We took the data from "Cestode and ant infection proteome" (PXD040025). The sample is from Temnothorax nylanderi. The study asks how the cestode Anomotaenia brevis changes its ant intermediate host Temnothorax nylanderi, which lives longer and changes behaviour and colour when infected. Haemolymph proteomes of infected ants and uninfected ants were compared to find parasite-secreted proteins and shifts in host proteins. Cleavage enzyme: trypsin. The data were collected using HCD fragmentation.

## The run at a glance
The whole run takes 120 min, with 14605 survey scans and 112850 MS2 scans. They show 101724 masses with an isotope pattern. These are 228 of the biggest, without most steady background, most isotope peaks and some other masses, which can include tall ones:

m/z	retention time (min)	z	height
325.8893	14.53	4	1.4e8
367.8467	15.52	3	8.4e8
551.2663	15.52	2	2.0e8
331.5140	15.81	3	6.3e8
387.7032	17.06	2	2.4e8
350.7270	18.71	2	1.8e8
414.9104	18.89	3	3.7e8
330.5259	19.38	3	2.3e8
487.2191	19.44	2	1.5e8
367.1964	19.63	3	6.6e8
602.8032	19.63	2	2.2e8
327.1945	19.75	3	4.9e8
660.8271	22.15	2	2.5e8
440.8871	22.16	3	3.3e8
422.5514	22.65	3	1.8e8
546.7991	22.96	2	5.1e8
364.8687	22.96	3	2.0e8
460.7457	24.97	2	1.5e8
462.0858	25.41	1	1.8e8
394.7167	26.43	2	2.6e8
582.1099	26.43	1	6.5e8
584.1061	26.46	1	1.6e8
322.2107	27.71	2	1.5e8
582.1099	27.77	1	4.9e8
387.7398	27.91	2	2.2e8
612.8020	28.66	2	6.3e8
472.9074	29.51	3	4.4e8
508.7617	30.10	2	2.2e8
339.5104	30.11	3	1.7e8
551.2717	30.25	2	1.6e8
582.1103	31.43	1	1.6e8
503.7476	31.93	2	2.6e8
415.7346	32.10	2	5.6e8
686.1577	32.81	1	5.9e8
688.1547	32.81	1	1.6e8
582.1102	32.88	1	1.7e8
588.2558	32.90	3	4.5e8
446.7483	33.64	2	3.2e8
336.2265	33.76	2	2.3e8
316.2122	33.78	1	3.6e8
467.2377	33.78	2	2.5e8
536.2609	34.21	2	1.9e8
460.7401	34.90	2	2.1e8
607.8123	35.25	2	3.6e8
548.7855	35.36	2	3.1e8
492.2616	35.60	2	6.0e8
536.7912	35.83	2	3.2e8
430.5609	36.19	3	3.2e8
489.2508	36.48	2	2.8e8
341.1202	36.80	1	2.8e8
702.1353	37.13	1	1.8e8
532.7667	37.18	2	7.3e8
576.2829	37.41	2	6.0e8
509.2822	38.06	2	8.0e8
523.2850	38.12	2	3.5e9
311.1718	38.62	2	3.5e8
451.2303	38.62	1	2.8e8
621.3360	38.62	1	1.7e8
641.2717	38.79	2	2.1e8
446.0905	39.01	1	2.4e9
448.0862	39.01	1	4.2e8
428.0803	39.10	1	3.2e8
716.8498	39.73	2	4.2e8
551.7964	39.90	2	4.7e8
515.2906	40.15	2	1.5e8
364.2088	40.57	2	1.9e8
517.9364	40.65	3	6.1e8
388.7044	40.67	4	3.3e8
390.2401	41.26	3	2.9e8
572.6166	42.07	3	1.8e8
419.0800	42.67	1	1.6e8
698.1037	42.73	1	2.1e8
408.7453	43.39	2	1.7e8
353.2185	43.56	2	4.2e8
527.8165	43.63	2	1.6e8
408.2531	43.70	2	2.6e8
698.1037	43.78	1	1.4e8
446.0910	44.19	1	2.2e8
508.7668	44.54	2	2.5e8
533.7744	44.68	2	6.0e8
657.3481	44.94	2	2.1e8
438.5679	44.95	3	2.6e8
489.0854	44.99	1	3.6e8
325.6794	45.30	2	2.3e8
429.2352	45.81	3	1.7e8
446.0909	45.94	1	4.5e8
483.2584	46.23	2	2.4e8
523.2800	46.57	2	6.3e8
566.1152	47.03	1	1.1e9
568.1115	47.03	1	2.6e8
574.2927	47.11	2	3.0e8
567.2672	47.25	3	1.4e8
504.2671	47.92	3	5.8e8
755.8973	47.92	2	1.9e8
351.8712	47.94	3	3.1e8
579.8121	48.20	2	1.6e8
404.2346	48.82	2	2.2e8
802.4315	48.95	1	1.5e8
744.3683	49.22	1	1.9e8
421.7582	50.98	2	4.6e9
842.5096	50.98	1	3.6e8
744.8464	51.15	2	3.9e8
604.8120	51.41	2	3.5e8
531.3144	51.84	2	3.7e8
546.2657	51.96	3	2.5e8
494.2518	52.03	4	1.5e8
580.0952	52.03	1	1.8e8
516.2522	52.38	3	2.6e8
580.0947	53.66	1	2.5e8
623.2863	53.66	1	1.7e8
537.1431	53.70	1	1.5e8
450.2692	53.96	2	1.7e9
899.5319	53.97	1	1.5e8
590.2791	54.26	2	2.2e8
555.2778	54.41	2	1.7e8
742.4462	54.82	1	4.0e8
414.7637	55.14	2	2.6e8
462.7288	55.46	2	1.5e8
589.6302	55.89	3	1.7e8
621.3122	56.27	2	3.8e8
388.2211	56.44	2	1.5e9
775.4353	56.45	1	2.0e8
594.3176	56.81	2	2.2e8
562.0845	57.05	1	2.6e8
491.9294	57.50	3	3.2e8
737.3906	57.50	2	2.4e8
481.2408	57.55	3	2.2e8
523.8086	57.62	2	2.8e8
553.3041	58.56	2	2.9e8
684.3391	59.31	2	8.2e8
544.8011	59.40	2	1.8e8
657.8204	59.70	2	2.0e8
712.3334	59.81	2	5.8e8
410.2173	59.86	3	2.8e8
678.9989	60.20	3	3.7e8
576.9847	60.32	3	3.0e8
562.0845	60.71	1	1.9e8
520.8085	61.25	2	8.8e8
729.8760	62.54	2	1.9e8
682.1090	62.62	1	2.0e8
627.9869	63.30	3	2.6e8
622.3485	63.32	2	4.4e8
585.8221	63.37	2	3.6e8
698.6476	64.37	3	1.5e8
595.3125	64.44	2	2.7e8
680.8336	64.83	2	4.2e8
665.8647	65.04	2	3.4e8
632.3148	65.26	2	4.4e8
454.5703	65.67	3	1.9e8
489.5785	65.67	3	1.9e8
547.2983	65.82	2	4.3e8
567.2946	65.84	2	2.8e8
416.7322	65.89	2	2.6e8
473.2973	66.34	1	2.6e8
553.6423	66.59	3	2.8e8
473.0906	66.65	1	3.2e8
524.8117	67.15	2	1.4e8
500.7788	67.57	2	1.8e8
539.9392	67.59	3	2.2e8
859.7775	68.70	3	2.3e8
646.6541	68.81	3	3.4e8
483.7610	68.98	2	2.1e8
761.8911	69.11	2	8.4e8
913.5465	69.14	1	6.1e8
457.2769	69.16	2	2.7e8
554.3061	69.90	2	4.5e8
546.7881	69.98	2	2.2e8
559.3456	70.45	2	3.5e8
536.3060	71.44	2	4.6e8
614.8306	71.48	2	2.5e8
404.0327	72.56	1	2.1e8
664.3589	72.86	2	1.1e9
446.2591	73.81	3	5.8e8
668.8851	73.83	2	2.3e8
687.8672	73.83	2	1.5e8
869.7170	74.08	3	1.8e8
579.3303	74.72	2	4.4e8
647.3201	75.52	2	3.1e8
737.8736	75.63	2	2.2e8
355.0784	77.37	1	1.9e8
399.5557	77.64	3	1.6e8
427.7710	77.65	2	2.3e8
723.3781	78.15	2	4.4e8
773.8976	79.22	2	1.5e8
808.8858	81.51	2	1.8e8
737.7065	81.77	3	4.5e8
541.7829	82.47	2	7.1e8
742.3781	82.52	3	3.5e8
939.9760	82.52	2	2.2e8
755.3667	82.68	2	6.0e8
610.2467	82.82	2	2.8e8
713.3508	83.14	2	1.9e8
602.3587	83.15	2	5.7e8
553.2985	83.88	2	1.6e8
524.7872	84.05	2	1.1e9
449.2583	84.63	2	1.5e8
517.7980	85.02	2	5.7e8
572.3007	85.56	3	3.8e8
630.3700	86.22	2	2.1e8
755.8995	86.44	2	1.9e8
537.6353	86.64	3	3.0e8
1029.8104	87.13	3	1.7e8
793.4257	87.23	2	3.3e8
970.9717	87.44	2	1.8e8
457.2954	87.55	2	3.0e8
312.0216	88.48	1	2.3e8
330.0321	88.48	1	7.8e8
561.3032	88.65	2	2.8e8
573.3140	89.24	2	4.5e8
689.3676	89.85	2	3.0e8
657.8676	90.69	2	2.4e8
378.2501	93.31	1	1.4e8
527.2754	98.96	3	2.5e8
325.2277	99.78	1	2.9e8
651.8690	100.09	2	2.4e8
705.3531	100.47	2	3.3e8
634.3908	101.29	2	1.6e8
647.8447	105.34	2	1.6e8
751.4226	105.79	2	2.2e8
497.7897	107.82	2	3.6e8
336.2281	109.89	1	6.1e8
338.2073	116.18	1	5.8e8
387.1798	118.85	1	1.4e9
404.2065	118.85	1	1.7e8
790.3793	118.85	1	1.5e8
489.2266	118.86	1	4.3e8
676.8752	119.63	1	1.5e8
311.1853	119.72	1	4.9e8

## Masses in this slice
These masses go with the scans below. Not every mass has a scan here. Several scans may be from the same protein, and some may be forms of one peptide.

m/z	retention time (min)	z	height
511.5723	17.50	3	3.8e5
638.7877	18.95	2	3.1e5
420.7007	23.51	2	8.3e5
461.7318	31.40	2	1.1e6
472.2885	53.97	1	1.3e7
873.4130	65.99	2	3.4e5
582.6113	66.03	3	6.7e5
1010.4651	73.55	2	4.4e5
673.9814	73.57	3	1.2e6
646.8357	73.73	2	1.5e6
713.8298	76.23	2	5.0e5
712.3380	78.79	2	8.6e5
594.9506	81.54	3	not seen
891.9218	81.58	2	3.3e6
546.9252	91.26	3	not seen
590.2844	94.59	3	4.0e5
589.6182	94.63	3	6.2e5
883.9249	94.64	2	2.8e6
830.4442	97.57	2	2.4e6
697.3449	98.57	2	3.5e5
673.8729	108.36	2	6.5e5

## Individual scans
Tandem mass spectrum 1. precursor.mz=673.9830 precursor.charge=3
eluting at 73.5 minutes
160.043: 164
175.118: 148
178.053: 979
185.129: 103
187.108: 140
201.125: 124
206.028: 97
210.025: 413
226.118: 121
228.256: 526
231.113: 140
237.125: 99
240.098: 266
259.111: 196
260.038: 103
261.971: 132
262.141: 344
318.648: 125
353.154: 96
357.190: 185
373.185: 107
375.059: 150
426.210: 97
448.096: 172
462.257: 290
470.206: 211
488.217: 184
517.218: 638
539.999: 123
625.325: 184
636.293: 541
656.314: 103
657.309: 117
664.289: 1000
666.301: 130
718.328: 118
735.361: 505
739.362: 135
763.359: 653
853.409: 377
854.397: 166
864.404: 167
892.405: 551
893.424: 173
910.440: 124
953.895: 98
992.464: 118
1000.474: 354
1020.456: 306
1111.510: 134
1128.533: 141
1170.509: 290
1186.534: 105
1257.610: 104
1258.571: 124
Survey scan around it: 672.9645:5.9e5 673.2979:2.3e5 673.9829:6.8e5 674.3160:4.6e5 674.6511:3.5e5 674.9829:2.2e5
Peptide: RAEC[+57.0215]FVEQFNNYSIDK
Probability correct: 99%
Annotated peaks:
262.141	y2
462.257	y4
625.325	y5
739.362	y6
853.409	y7
1000.474	y8
1128.533	y9
357.190	b3
517.218	b4
259.111	b4²⁺
664.289	b5
763.359	b6
892.405	b7
1020.456	b8
1111.510	y9-NH3
636.293	a5
735.361	a6
864.404	a7
992.464	a8
201.125	int. SI

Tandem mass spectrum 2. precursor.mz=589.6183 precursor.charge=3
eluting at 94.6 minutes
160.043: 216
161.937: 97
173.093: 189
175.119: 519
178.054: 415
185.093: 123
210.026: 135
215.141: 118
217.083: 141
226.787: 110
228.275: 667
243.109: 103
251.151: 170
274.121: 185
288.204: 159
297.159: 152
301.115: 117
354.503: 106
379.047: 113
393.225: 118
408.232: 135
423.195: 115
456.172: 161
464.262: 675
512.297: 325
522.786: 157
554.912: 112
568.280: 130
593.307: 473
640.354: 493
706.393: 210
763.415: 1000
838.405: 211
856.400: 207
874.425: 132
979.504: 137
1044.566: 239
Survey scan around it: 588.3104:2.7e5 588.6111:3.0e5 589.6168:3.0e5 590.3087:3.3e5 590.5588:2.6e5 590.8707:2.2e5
Peptide: TAGENIADTMGLEAAFR
Probability correct: 90%
Annotated peaks:
175.119	y1
393.225	y3
464.262	y4
593.307	y5
297.159	y5²⁺
706.393	y6
763.415	y7
173.093	b2
456.172	b5-NH3
568.280	b6-H2O
217.083	int. DT
301.115	int. GEN

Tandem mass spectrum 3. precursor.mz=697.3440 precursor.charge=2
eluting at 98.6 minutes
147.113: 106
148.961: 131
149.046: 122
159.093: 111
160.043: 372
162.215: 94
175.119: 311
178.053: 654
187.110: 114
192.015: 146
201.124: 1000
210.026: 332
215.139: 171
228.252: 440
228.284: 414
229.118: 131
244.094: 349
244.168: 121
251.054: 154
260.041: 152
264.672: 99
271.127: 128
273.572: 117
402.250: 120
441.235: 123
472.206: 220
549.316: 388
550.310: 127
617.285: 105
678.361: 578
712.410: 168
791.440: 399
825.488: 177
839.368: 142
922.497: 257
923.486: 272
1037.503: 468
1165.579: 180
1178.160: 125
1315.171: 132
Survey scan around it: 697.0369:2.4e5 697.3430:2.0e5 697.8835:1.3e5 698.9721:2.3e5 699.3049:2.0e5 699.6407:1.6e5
Peptide: DIQDMIEFQVR
Probability correct: 99%
Annotated peaks:
175.119	y1
402.250	y3
549.316	y4
678.361	y5
791.440	y6
922.497	y7
1037.503	y8
1165.579	y9
229.118	b2
472.206	b4
201.124	a2
244.094	int. QD

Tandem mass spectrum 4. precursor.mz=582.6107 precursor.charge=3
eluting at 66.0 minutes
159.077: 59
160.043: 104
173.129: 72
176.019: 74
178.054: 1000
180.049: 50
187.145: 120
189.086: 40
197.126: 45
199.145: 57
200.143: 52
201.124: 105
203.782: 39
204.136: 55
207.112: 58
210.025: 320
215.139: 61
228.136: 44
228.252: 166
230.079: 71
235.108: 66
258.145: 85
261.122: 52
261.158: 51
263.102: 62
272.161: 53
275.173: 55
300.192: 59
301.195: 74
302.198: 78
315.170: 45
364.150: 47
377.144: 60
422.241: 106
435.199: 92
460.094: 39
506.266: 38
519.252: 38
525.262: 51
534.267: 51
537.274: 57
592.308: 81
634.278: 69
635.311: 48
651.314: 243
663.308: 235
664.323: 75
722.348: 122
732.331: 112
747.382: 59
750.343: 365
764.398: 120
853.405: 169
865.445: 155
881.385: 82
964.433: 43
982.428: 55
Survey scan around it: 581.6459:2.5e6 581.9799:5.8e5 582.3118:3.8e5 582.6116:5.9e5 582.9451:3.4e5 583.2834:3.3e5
Peptide: YRDVESMTLNN[+0.9840]FQK
Probability correct: 85%
Not ruled out: YRDVESMTLN[+0.9840]NFQK, 10%
Annotated peaks (top candidate):
275.173	y2
422.241	y3
537.274	y4
651.314	y5
764.398	y6
865.445	y7
435.199	b3
534.267	b4
663.308	b5
750.343	b6
881.385	b7
982.428	b8
258.145	y2-NH3
634.278	y5-NH3
747.382	y6-NH3
732.331	b6-H2O
964.433	b8-H2O
722.348	a6
377.144	int. NN[+0.9840]F

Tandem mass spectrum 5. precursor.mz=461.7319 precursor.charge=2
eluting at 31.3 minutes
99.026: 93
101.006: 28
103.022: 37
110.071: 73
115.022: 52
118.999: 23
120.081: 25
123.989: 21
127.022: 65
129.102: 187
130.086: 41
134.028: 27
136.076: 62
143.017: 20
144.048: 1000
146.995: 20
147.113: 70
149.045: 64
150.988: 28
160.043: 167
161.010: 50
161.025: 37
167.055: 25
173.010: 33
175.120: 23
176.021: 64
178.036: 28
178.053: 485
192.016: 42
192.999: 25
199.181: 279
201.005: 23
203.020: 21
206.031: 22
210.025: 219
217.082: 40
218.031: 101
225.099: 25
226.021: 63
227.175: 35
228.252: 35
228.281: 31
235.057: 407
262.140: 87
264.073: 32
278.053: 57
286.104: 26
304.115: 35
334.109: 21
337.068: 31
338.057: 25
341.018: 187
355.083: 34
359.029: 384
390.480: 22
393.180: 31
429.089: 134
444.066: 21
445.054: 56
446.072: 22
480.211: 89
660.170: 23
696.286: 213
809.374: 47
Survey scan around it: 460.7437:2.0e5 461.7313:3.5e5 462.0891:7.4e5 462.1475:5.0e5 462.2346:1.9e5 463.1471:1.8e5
Peptide: IISESMDK
Probability correct: 99%
Annotated peaks:
147.113	y1
262.140	y2
393.180	y3
480.211	y4
696.286	y6
809.374	y7
227.175	b2
129.102	y1-H2O
130.086	y1-NH3
199.181	a2

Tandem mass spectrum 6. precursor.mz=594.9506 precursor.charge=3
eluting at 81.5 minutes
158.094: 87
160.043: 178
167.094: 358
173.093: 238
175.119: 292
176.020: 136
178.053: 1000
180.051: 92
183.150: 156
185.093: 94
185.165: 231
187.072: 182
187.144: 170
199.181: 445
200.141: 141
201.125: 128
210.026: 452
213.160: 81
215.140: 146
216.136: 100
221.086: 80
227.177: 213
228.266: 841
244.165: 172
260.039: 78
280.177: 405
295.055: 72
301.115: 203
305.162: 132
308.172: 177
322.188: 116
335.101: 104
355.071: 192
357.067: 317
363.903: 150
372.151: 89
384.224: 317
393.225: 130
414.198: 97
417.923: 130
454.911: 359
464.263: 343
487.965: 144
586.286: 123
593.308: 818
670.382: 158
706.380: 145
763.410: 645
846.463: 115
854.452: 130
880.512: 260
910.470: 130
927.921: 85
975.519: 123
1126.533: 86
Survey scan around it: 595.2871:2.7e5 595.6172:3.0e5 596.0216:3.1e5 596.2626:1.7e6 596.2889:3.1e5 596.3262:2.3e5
Relative to scan 2, this peptide measures about 16.00 Da heavier. Shared peaks include that scan's b2, y1, y3, y4, y5 and y7.
Peptide: TAGENIADTM[+15.9949]GLEAAFR
Probability correct: 99%
Annotated peaks:
175.119	y1
322.188	y2
393.225	y3
464.263	y4
593.308	y5
763.410	y7
1126.533	y10
173.093	b2
586.286	b6
158.094	y1-NH3
305.162	y2-NH3
301.115	int. GEN
372.151	int. AGEN
414.198	int. GENI

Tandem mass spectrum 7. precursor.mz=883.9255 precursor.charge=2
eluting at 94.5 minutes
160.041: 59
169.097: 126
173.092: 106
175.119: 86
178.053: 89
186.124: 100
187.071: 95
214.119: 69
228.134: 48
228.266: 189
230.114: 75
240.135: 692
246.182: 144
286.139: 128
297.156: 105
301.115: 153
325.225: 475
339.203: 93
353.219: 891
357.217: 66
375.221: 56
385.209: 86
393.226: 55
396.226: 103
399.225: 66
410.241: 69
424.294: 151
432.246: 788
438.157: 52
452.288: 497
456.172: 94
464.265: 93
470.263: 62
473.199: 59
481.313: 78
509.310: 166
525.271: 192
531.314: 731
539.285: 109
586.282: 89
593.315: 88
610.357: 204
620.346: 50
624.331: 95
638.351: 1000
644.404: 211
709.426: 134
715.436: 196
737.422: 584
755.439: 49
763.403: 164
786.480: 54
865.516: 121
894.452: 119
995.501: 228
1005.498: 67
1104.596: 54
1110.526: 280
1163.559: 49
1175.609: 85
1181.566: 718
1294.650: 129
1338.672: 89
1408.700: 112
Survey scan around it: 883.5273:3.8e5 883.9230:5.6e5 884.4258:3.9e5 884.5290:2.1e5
The same neutral mass as scan 2, at another charge and at about the same time. Recurring here: scan 2's b2, y1, y3, y4 and y7.
Peptide: TAGENIADTMGLEAAFR
Probability correct: 99%
Annotated peaks:
175.119	y1
393.226	y3
464.265	y4
763.403	y7
894.452	y8
995.501	y9
1110.526	y10
1181.566	y11
1294.650	y12
1408.700	y13
173.092	b2
230.114	b3
473.199	b5
586.282	b6
1163.559	y11-H2O
456.172	b5-NH3
301.115	int. GEN
385.209	int. LEAA

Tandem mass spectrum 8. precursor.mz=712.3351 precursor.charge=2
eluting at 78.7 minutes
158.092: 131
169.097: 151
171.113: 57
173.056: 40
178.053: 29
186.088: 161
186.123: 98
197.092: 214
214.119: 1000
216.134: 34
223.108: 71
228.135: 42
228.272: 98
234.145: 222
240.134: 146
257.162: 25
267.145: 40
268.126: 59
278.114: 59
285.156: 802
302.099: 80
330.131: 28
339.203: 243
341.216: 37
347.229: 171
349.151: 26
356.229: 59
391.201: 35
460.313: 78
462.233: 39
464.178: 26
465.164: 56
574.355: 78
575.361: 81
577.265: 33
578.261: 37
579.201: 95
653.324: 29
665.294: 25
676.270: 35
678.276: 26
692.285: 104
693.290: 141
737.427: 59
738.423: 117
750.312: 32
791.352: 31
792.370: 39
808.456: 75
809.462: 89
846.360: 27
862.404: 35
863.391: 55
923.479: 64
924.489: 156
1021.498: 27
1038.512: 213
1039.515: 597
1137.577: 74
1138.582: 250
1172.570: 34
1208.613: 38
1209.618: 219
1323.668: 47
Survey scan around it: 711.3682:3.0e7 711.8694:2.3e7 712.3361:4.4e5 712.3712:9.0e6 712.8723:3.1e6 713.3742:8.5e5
Peptide: SYYENILSYDR selected as M+1
Probability correct: 30%
Not ruled out: another sequence or form, 70%
Annotated peaks:
653.324	y5
1172.570	y9
158.092	y1-NH3
578.261	y9-NH3²⁺
223.108	a2

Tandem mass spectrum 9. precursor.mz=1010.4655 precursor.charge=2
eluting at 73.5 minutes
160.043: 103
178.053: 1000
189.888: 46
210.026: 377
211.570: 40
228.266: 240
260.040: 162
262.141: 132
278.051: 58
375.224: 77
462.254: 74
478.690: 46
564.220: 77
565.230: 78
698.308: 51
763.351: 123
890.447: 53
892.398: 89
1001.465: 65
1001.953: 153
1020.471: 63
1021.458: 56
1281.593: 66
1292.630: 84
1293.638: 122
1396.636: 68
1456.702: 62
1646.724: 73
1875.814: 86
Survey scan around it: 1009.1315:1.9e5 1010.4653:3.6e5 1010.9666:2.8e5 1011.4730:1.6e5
Same neutral mass as scan 1, at another charge and at about the same time. Shared peaks include that scan's b6, b7, b8, y2 and y4.
Peptide: RAEC[+57.0215]FVEQFNNYSIDK
Probability correct: 99%
Annotated peaks:
262.141	y2
375.224	y3
462.254	y4
763.351	b6
892.398	b7
1020.471	b8
1281.593	b10
698.308	b11²⁺
1646.724	y13-NH3
1001.465	p-H2O²⁺
1001.953	p-NH3²⁺

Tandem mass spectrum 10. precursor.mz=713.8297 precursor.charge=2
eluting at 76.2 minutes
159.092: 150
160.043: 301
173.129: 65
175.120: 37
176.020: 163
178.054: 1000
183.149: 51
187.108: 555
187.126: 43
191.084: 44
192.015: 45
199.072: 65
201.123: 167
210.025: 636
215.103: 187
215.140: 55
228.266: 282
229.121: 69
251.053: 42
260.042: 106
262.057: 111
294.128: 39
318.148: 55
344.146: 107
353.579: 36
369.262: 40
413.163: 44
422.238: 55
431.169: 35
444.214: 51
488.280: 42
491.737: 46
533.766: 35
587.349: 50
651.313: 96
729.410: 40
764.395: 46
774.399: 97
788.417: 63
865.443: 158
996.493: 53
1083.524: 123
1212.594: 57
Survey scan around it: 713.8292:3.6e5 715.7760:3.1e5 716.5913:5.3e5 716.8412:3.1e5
Against scan 4, this peptide measures about 319.17 Da lighter. Recurring here: scan 4's y3, y5, y6 and y7. Shifted by that mass: scan 4's b4 to 215.103 (b2 here), b5 to 344.146 (b3 here), b6 to 431.169 (b4 here).
Peptide: DVESMTLNN[+0.9840]FQK
Probability correct: 60%
Not ruled out: DVESMTLN[+0.9840]NFQK, 40%
Annotated peaks (top candidate):
422.238	y3
651.313	y5
764.395	y6
865.443	y7
996.493	y8
1083.524	y9
215.103	b2
344.146	b3
431.169	b4
413.163	b4-H2O
187.108	a2

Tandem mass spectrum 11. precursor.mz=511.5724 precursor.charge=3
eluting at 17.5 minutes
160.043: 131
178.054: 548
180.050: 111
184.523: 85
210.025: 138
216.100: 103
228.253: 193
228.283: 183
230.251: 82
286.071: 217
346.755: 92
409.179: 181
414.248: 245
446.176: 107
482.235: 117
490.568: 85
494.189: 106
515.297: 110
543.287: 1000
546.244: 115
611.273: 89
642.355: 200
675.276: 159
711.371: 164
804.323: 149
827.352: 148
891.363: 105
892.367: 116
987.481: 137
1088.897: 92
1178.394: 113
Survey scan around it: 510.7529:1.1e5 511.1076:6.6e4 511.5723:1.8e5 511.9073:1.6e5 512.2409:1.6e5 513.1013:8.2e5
Peptide: TRGVEVSEEHM[+15.9949]DK
Probability correct: 99%
Annotated peaks:
409.179	y3
546.244	y4
675.276	y5
804.323	y6
891.363	y7
446.176	y7²⁺
414.248	b4
543.287	b5
642.355	b6
987.481	b9
482.235	y4-CH4SO
827.352	y7-CH4SO
711.371	b7-H2O
515.297	a5
892.367	y7 iso1

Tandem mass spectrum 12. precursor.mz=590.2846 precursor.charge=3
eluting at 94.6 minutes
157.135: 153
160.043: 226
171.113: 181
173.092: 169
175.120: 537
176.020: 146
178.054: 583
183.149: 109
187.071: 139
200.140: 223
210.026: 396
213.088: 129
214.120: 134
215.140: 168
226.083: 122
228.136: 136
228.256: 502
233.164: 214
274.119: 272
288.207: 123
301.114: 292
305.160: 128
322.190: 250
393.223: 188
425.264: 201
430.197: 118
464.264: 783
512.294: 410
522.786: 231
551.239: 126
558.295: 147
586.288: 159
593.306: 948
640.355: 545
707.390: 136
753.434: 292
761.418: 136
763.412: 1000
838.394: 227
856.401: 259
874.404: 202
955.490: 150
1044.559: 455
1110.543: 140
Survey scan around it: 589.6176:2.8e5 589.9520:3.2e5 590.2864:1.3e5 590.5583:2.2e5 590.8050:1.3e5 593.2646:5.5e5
Peptide: TAGENIADTMGLEAAFR selected as M+2
Probability correct: 95%
Annotated peaks:
175.120	y1
322.190	y2
393.223	y3
464.264	y4
593.306	y5
763.412	y7
1110.543	y10
173.092	b2
586.288	b6
305.160	y2-NH3
301.114	int. GEN

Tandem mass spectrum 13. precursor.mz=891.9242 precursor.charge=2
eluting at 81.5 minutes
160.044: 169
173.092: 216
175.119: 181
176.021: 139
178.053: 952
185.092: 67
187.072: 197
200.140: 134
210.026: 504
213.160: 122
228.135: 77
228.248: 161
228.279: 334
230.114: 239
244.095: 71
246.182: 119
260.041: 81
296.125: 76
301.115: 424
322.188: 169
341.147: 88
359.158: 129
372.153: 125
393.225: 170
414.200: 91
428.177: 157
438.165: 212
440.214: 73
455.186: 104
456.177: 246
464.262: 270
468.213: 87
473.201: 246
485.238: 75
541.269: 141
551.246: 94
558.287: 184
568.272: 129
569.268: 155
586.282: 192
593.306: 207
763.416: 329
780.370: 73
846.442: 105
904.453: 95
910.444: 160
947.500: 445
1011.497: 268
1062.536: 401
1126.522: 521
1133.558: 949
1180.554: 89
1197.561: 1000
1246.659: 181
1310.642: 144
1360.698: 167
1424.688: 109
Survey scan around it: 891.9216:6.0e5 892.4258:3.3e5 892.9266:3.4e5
The same neutral mass as scan 6, in a different charge state and at about the same time. Recurring here: scan 6's b6, y1, y2, y3, y4, y5, y7 and y10.
Peptide: TAGENIADTM[+15.9949]GLEAAFR
Probability correct: 99%
Annotated peaks:
175.119	y1
322.188	y2
393.225	y3
464.262	y4
593.306	y5
763.416	y7
910.444	y8
1011.497	y9
1126.522	y10
1197.561	y11
1310.642	y12
1424.688	y13
173.092	b2
230.114	b3
359.158	b4
473.201	b5
586.282	b6
947.500	y9-CH4SO
1133.558	y11-CH4SO
341.147	b4-H2O
455.186	b5-H2O
456.177	b5-NH3
568.272	b6-H2O
558.287	a6
187.072	int. GE
200.140	int. NI-CO
228.135	int. NI
244.095	int. EN
301.115	int. GEN
372.153	int. AGEN
414.200	int. GENI

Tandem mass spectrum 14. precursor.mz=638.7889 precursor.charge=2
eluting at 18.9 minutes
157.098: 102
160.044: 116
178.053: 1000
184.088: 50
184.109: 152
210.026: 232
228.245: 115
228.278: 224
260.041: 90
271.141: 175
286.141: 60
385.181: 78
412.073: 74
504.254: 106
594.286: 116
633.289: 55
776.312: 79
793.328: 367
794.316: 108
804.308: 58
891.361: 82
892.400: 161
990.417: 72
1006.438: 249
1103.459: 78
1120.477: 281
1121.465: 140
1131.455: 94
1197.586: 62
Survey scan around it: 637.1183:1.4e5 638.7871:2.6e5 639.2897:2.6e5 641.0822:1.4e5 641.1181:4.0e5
Peptide: GVEVSEEHM[+15.9949]DK selected as M+1
Probability correct: 55%
Not ruled out: another sequence or form, 45%
Annotated peaks:
804.308	y6
891.361	y7
990.417	y8
157.098	b2
286.141	b3

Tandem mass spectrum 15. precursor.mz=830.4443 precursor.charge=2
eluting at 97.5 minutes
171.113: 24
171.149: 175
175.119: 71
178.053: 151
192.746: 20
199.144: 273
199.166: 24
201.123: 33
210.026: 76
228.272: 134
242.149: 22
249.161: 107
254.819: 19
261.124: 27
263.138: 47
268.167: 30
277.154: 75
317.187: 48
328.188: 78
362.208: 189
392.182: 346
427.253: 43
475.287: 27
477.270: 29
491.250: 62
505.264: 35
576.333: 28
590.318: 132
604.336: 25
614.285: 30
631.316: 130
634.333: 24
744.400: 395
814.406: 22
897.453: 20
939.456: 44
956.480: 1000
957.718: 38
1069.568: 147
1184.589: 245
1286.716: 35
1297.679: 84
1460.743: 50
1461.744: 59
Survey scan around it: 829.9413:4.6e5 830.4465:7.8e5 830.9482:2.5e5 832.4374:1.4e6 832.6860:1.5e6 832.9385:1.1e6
Peptide: VVYIDIPDLPTGSNR selected as M+1
Probability correct: 99%
Annotated peaks:
175.119	y1
631.316	y6
744.400	y7
956.480	y9
1069.568	y10
1184.589	y11
1297.679	y12
1460.743	y13
199.144	b2
362.208	b3
475.287	b4
590.318	b5
614.285	y6-NH3
939.456	y9-NH3
171.149	a2
249.161	int. YI-CO
263.138	int. VY
277.154	int. YI
392.182	int. YID
491.250	int. VYID
505.264	int. YIDI
1461.744	y13 iso1

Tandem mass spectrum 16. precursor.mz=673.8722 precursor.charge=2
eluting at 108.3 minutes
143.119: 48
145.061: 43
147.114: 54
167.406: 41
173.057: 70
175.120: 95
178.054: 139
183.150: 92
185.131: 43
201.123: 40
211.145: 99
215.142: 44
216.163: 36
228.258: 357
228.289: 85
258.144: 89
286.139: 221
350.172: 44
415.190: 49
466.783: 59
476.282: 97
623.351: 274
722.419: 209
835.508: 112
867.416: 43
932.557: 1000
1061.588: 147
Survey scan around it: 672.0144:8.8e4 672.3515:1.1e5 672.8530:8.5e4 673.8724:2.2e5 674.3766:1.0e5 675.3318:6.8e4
Peptide: DGLEPLVFTLSR
Probability correct: 99%
Annotated peaks:
175.120	y1
476.282	y4
623.351	y5
722.419	y6
835.508	y7
932.557	y8
466.783	y8²⁺
1061.588	y9
173.057	b2
286.139	b3
415.190	b4
145.061	a2
258.144	a3
183.150	int. PL-CO
201.123	int. LS
211.145	int. PL

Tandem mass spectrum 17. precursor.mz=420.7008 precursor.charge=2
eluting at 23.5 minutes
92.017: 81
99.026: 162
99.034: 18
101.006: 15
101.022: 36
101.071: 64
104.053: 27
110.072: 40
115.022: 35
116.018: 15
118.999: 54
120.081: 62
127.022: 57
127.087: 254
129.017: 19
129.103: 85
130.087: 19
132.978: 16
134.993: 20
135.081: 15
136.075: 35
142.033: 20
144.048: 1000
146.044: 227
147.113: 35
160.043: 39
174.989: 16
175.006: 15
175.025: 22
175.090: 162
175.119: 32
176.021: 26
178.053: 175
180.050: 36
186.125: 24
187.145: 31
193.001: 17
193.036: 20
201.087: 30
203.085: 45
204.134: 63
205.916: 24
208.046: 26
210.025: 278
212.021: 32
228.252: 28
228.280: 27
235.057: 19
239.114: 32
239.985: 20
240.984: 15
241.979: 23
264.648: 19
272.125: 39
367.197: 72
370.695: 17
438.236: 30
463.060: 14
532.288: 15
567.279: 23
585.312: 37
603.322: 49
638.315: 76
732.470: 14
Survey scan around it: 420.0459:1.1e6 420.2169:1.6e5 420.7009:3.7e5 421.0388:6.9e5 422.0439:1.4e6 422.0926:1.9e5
Peptide: AMAEAYGK
Probability correct: 90%
Annotated peaks:
147.113	y1
204.134	y2
367.197	y3
438.236	y4
567.279	y5
638.315	y6
203.085	b2
129.103	y1-H2O
130.087	y1-NH3
186.125	y2-H2O
175.090	a2
104.053	imm(M)
136.075	imm(Y)

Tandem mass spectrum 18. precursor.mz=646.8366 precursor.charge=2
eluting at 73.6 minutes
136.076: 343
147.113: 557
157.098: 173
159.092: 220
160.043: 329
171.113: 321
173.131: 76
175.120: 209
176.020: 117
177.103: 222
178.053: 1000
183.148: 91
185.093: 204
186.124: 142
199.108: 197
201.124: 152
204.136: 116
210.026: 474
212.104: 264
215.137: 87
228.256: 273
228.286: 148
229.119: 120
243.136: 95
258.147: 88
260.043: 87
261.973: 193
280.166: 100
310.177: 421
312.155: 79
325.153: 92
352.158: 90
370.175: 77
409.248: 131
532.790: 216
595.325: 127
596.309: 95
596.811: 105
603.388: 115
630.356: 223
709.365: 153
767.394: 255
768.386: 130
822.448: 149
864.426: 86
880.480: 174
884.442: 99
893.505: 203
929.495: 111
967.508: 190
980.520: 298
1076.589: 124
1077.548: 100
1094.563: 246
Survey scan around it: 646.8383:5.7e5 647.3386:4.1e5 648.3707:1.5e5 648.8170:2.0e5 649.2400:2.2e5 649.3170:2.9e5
Peptide: TPNSAINWVYK
Probability correct: 99%
Annotated peaks:
147.113	y1
310.177	y2
409.248	y3
595.325	y4
709.365	y5
822.448	y6
893.505	y7
980.520	y8
1094.563	y9
596.309	y10²⁺
199.108	b2
884.442	b8
1077.548	y9-NH3
171.113	a2
370.175	int. PNSA
136.076	imm(Y)
159.092	imm(W)
596.811	y10²⁺ iso1

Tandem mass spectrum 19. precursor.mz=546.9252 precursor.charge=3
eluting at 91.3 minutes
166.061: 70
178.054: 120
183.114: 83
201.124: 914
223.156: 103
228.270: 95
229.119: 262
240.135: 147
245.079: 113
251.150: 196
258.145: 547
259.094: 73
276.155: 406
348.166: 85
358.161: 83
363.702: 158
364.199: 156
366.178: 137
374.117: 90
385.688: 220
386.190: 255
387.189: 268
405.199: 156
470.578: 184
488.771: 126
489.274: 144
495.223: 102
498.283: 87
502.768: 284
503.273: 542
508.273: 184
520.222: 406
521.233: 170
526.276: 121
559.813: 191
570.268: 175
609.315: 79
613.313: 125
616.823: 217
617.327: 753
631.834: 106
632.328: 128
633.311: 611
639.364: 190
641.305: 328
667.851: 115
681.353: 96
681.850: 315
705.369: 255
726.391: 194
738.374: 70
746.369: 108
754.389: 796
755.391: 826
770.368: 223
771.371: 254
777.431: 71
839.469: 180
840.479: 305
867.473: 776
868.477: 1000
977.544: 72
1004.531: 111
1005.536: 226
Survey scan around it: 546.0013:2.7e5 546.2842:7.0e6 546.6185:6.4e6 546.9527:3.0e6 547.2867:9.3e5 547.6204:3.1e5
Peptide: unknown

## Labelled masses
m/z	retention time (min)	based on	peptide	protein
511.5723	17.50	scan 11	TRGVEVSEEHM[+15.9949]DK	Endothelin-converting enzyme 1 (A0A4S2L4W0)
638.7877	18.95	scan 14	GVEVSEEHM[+15.9949]DK selected as M+1 (uncertain)	Endothelin-converting enzyme 1 (A0A4S2L4W0), if the peptide is right
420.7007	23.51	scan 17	AMAEAYGK	Endothelin-converting enzyme 1 (A0A4S2L4W0)
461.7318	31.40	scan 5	IISESMDK	Endothelin-converting enzyme 1 (A0A4S2L4W0)
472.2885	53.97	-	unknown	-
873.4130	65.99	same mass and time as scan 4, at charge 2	YRDVESMTLNN[+0.9840]FQK (site uncertain)	Endothelin-converting enzyme 1 (A0A4S2L4W0)
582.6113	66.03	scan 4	YRDVESMTLNN[+0.9840]FQK (site uncertain)	Endothelin-converting enzyme 1 (A0A4S2L4W0)
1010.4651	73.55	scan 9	RAEC[+57.0215]FVEQFNNYSIDK	Endothelin-converting enzyme 1 (A0A4S2L4W0)
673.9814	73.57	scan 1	RAEC[+57.0215]FVEQFNNYSIDK	Endothelin-converting enzyme 1 (A0A4S2L4W0)
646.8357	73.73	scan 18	TPNSAINWVYK	Endothelin-converting enzyme 1 (A0A4S2L4W0)
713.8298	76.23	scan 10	DVESMTLNN[+0.9840]FQK (site uncertain)	Endothelin-converting enzyme 1 (A0A4S2L4W0)
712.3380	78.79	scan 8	SYYENILSYDR selected as M+1 (only a guess)	Endothelin-converting enzyme 1 (A0A4S2L4W0), if the peptide is right
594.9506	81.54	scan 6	TAGENIADTM[+15.9949]GLEAAFR	Endothelin-converting enzyme 1 (A0A4S2L4W0)
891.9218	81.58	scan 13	TAGENIADTM[+15.9949]GLEAAFR	Endothelin-converting enzyme 1 (A0A4S2L4W0)
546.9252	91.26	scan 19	unknown	-
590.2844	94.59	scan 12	TAGENIADTMGLEAAFR selected as M+2	Endothelin-converting enzyme 1 (A0A4S2L4W0)
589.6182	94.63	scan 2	TAGENIADTMGLEAAFR	Endothelin-converting enzyme 1 (A0A4S2L4W0)
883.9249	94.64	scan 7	TAGENIADTMGLEAAFR	Endothelin-converting enzyme 1 (A0A4S2L4W0)
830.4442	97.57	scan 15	VVYIDIPDLPTGSNR selected as M+1	Endothelin-converting enzyme 1 (A0A4S2L4W0)
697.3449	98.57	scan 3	DIQDMIEFQVR	Endothelin-converting enzyme 1 (A0A4S2L4W0)
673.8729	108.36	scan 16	DGLEPLVFTLSR	Endothelin-converting enzyme 1 (A0A4S2L4W0)

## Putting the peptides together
- Scans 1, 2, 3, 4, 5, 6, 7, 9, 10, 11, 12, 13, 15, 16, 17 and 18: 11 peptides of Endothelin-converting enzyme 1 (DBV15_08331, A0A4S2L4W0, Temnothorax longispinosus). These scans cover residues 976-990, 1200-1210, 1245-1255, 1394-1417, 1430-1446, 1603-1610, 1796-1807, 2051-2063 and 2087-2100 of its 2453 residues. Scans 8 and 14 may belong here too.